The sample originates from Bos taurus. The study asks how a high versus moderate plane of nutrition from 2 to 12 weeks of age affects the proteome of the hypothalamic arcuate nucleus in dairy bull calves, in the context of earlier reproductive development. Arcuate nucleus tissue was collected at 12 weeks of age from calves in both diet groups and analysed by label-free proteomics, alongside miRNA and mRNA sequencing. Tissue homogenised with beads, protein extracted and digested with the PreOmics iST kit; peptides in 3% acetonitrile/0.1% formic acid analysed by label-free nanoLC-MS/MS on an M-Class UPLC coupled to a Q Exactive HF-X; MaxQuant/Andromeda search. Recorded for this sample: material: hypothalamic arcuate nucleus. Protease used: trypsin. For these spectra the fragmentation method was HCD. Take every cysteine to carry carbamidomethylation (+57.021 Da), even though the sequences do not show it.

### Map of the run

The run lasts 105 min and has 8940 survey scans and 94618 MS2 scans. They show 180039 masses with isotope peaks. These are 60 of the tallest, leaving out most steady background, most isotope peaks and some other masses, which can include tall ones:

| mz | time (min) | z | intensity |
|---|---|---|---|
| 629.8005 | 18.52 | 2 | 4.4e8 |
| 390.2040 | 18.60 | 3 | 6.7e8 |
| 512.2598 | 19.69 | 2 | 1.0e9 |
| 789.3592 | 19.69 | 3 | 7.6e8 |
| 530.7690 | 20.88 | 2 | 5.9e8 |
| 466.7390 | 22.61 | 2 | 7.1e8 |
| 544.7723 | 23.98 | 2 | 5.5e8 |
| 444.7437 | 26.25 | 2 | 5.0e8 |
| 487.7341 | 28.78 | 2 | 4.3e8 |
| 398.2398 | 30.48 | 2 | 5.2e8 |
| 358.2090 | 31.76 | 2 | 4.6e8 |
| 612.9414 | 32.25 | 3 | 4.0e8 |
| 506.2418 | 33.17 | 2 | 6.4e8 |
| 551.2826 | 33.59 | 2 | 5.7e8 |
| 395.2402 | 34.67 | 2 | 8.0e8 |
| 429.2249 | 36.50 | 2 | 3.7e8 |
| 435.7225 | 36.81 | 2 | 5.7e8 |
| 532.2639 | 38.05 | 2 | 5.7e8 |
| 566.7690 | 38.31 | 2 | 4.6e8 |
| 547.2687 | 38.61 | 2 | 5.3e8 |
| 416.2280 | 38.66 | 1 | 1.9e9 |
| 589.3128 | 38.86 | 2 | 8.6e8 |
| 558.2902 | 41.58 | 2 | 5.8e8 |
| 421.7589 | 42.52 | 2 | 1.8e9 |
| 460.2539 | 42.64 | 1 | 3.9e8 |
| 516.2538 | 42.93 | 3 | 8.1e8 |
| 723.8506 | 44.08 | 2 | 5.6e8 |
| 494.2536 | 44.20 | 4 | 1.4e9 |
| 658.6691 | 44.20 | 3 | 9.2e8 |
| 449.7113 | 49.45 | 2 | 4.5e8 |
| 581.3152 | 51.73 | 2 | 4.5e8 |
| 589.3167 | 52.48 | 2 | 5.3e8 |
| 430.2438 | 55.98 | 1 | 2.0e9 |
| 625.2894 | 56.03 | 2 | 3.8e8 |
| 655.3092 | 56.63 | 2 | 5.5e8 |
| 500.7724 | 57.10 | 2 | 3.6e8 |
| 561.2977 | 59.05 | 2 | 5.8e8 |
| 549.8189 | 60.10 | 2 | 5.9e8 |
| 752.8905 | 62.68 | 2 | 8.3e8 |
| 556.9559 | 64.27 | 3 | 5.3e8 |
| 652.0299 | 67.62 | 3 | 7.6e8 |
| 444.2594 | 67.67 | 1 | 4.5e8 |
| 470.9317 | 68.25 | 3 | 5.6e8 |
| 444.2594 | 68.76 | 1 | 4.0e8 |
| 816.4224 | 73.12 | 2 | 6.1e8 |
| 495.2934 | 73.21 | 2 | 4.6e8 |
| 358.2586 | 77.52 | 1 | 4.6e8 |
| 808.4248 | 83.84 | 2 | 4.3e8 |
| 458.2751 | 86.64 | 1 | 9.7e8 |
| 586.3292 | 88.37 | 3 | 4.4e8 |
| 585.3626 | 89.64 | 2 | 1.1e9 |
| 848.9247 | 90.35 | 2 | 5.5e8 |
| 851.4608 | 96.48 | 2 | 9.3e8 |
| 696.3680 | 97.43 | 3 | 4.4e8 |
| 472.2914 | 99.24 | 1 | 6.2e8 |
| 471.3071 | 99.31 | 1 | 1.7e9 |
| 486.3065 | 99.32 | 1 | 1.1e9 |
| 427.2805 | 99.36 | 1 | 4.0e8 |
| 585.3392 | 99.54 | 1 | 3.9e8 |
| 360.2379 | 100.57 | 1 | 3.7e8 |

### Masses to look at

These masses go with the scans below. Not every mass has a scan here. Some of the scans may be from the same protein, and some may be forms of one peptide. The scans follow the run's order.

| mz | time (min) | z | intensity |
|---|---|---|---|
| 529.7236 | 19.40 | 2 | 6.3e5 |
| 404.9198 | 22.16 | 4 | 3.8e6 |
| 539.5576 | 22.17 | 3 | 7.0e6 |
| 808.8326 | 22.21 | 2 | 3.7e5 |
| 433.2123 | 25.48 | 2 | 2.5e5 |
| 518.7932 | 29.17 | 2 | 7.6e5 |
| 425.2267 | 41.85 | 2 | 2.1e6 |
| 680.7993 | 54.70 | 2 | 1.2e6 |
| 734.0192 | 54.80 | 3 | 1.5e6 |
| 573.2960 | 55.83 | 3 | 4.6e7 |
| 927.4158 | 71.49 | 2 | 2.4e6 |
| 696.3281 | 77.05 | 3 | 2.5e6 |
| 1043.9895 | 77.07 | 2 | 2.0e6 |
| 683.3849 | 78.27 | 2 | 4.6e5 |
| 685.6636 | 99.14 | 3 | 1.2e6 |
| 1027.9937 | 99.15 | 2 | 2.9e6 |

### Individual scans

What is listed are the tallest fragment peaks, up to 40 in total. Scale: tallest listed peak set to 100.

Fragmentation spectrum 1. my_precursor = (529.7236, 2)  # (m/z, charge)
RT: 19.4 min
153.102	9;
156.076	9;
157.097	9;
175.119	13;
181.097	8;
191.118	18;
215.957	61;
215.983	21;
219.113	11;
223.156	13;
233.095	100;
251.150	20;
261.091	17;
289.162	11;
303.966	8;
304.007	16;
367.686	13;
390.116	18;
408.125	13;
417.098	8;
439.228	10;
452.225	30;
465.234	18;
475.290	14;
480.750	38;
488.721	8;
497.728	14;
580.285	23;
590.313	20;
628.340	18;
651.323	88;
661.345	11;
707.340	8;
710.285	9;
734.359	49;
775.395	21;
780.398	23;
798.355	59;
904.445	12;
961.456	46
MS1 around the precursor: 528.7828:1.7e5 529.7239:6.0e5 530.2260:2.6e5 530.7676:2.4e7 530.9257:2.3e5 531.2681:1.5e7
Putative IDs: no peptide assigned

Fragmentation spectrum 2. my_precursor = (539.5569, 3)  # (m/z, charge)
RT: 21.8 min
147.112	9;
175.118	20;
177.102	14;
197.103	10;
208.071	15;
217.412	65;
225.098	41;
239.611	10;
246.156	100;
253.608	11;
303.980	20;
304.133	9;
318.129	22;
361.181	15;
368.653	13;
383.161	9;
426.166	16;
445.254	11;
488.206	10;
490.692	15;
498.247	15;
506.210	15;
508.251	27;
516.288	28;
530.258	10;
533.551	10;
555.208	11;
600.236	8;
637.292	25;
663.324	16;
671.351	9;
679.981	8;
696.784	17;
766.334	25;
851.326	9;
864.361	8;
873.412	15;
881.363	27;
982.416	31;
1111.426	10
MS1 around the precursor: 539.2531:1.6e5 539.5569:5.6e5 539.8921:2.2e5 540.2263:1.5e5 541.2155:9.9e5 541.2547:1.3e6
Putative IDs:
  FEEWCVEMAEMR (0.90)
Source protein: Ubiquitin carboxyl-terminal hydrolase 48 (USP48, A0AAA9TUA9)
What each peak is: y1 175.118, prec-18^3 533.551, y5 637.292, y6 766.334, b6 851.326, b8 1111.426

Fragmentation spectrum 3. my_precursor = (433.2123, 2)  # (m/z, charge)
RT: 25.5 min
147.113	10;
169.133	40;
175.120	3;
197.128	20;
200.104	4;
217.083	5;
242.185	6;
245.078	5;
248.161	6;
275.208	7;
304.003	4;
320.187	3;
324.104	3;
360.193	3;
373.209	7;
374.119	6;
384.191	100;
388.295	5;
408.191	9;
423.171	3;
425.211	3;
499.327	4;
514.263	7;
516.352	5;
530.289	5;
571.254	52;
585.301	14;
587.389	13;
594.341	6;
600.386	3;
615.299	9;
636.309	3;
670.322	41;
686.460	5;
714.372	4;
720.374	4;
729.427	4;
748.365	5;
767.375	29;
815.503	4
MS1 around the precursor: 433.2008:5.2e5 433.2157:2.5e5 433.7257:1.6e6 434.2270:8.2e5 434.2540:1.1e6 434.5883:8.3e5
Putative IDs: unidentified

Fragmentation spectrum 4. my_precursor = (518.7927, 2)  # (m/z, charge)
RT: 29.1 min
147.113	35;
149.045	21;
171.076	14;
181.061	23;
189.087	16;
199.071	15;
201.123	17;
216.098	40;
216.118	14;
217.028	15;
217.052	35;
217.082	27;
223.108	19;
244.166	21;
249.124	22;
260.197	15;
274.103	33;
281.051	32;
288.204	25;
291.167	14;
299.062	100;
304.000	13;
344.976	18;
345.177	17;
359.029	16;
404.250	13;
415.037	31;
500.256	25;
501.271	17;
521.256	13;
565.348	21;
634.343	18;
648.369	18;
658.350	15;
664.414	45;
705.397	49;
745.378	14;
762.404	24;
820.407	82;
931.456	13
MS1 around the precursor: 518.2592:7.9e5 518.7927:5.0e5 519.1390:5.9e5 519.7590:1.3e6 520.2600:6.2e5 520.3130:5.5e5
Putative IDs:
  TDGVVAIHPK (0.99)
Source protein: ATP-dependent DNA/RNA helicase DHX36 (DHX36, Q05B79)
What each peak is: y1 147.113, a2 189.087, b2-18 199.071, b2 217.082, y2 244.166, b3 274.103, y5 565.348, y6 664.414

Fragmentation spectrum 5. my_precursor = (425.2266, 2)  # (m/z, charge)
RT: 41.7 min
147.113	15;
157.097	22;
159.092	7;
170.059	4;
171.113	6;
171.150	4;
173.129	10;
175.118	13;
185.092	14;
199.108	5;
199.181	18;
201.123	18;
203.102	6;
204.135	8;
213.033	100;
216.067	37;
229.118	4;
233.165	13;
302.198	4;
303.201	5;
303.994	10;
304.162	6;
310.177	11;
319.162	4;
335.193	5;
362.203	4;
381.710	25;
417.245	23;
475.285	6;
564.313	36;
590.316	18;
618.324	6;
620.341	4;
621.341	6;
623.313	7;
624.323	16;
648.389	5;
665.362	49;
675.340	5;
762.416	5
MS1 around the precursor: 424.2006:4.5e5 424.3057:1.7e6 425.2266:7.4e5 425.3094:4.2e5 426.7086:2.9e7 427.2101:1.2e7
Putative IDs:
  SPTFLER (0.99)
Source protein: Electrogenic sodium bicarbonate cotransporter 1 (SLC4A4, Q9GL77)
What each peak is: a2 157.097, y1 175.118, b2 185.092, y2 304.162, y6^2 381.710, y3 417.245, y4 564.313, y5 665.362, b6 675.340, y6 762.416

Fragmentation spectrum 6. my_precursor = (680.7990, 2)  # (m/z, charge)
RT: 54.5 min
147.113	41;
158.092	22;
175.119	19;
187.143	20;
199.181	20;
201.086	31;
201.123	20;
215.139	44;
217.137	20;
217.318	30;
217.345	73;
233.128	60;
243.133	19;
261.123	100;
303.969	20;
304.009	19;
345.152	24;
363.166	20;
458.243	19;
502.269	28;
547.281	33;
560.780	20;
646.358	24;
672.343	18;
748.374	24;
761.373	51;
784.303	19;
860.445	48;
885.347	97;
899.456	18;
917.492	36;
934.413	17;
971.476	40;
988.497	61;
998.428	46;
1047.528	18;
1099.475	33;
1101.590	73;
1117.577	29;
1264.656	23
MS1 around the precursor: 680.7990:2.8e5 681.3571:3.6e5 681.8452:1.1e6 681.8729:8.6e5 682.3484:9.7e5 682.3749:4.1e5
Putative IDs:
  GGFTITDEYDDK (0.90)
Source protein: a variant or close relative of Sodium/calcium exchanger 1 (SLC8A1, P48765)
What each peak is: y1 147.113, b4-18 345.152, b4 363.166, b5-18 458.243, y6 784.303, y7 885.347, y8 998.428

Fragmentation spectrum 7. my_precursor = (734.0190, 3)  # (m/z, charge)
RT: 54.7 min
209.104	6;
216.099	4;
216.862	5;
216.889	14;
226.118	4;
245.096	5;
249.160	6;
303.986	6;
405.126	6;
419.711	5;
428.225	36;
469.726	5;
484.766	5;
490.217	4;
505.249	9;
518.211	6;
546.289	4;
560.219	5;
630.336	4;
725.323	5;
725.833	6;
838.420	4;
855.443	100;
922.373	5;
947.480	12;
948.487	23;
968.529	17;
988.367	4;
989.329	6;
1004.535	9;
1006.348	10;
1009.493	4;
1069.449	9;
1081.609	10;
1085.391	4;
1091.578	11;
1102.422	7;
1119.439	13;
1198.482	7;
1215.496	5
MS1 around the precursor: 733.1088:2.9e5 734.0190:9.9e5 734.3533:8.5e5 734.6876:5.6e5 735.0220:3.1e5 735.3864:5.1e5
Putative IDs:
  NTNDAN[+0.9840]SCQIIIPQNQVNR (0.40)
  NTN[+0.9840]DANSCQIIIPQNQVNR (0.40)
  NTNDANSCQ[+0.9840]IIIPQNQVNR (0.05)
  other (0.15)
The site of the modification is ambiguous.
Source protein: Rab GDP dissociation inhibitor alpha (GDI1, P21856) (or a close relative)
What each peak is under the best match: b2 216.099, int PQ 226.118, y7-17^2 419.711, y7^2 428.225, y8^2 484.766, y5 630.336, y7-17 838.420, y7 855.443, y8 968.529, b9-17 989.329, b9 1006.348, y9 1081.609, b10-17 1102.422, b10 1119.439, b11-17 1215.496

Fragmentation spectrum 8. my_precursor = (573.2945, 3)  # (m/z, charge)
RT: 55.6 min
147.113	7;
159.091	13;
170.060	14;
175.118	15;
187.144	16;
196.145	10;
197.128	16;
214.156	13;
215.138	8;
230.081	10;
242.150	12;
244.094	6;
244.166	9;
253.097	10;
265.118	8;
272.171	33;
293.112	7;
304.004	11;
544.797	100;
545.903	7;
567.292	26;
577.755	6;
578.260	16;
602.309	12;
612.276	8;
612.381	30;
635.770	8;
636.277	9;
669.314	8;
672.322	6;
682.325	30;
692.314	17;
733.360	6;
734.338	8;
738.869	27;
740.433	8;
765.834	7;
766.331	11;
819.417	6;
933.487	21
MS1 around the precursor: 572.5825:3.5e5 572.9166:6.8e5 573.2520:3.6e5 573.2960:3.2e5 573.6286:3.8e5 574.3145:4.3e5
Putative IDs:
  QLICDPSYVPDRVR (0.90)
Source protein: Rab GDP dissociation inhibitor alpha (GDI1, P21856)
What each peak is: y1 175.118, int VP 197.128, a2 214.156, b2 242.150, y9^2 544.797, prec-18^3 567.292, y10^2 602.309, b5-18 612.276, y11^2 682.325, y12^2 738.869

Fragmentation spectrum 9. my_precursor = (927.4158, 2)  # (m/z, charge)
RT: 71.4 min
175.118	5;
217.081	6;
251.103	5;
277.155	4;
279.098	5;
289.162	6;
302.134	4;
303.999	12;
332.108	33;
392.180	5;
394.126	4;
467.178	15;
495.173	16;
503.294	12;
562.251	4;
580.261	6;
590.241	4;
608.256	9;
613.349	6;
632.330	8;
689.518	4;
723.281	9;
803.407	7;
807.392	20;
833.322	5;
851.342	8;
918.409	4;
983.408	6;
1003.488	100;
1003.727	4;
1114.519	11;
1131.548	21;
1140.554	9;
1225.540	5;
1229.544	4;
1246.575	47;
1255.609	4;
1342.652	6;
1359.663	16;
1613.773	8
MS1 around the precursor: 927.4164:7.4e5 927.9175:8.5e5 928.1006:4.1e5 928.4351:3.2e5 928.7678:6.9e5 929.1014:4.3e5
Putative IDs: unassigned

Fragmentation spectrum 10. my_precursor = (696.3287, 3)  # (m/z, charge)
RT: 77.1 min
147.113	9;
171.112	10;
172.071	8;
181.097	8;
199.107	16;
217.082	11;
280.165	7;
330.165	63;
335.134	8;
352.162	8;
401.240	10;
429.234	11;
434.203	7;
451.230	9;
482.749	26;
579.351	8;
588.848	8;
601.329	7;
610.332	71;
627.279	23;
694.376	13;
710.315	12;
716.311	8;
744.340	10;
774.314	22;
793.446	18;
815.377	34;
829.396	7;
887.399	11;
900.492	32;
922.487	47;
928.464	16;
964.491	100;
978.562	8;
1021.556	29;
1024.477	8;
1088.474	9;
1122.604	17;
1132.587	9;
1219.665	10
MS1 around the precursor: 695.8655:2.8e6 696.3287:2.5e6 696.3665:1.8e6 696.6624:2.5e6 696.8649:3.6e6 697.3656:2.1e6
Putative IDs:
  VPSTETEALASNLM[+15.9949]GM[+15.9949]FEK (0.90)
Source protein: Rab GDP dissociation inhibitor alpha (GDI1, P21856)
What each peak is: y1 147.113, y5 627.279, y6-64 710.315, b7 744.340, y6 774.314, b8 815.377, y7 887.399, b9 928.464, y9-64 1024.477, y9 1088.474
Probably mixed in: GNPTVEVDLFTAK/2 at m/z 695.86, with b2 172.071, y5 579.351, y6 694.376, y7 793.446, y8 922.487, y9 1021.556, y10 1122.604

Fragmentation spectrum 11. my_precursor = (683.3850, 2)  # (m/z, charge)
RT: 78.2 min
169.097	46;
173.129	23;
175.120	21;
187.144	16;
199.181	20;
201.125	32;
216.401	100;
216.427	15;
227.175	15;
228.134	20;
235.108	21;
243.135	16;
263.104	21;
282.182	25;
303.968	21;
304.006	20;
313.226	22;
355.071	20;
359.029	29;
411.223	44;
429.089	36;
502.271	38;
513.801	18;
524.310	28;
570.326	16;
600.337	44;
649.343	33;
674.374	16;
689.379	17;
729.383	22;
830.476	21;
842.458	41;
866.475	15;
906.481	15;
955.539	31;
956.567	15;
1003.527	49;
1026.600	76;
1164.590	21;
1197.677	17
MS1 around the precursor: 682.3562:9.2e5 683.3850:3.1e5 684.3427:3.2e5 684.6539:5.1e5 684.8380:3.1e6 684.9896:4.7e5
Putative IDs:
  PALELLEPIDQK (0.99)
Source protein: Rab GDP dissociation inhibitor alpha (GDI1, P21856)
What each peak is: b2 169.097, b3 282.182, b4 411.223, b5 524.310, y5 600.337, prec-18^2 674.374, y6 729.383, y7 842.458, y8 955.539, y10 1197.677

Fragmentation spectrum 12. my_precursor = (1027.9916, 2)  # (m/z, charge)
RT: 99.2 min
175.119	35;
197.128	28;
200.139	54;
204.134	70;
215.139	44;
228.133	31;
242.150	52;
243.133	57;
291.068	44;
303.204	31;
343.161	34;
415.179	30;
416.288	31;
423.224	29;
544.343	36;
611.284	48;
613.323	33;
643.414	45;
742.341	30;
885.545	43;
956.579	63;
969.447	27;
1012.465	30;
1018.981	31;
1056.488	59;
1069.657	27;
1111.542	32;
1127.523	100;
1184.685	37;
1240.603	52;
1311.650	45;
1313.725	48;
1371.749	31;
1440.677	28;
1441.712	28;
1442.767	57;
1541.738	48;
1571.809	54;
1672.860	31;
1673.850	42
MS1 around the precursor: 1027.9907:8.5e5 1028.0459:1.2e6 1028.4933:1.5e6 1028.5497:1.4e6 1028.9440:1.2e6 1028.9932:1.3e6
Putative IDs:
  VPSTETEALASNLMGMFEK (0.99)
Source protein: Rab GDP dissociation inhibitor alpha (GDI1, P21856)
What each peak is: b2 197.128, int PSTE 415.179, y3 423.224, y5 611.284, y6 742.341, y8 969.447, prec-18^2 1018.981, y9 1056.488, y10 1127.523, y11 1240.603, y12 1311.650, y13 1440.677, y14 1541.738

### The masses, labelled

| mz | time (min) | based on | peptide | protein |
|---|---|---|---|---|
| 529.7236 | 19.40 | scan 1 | not assigned | - |
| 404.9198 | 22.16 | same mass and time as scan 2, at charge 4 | FEEWCVEMAEMR | USP48 |
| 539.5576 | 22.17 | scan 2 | FEEWCVEMAEMR | USP48 |
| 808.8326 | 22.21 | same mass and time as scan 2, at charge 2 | FEEWCVEMAEMR | USP48 |
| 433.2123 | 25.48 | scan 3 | not assigned | - |
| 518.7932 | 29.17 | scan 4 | TDGVVAIHPK | DHX36 |
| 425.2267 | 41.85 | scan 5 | SPTFLER | SLC4A4 |
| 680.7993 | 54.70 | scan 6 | GGFTITDEYDDK | a variant or close relative of SLC8A1 |
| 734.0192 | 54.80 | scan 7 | NTNDAN[+0.9840]SCQIIIPQNQVNR (site uncertain) | GDI1 (or a close relative) |
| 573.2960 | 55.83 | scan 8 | QLICDPSYVPDRVR | GDI1 |
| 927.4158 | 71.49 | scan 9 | not assigned | - |
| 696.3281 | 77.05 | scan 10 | VPSTETEALASNLM[+15.9949]GM[+15.9949]FEK | GDI1 |
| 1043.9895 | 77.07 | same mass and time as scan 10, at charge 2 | VPSTETEALASNLM[+15.9949]GM[+15.9949]FEK | GDI1 |
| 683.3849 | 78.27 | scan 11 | PALELLEPIDQK | GDI1 |
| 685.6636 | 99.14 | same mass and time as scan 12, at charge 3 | VPSTETEALASNLMGMFEK | GDI1 |
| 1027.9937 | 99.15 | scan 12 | VPSTETEALASNLMGMFEK | GDI1 |

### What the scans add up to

- Scans 7, 8, 10, 11 and 12: 4 peptides of Rab GDP dissociation inhibitor alpha (GDI1, P21856). These scans cover residues 119-137, 279-292, 310-328 and 368-379 of its 447 residues. 1 of the peptides could also come from a close relative.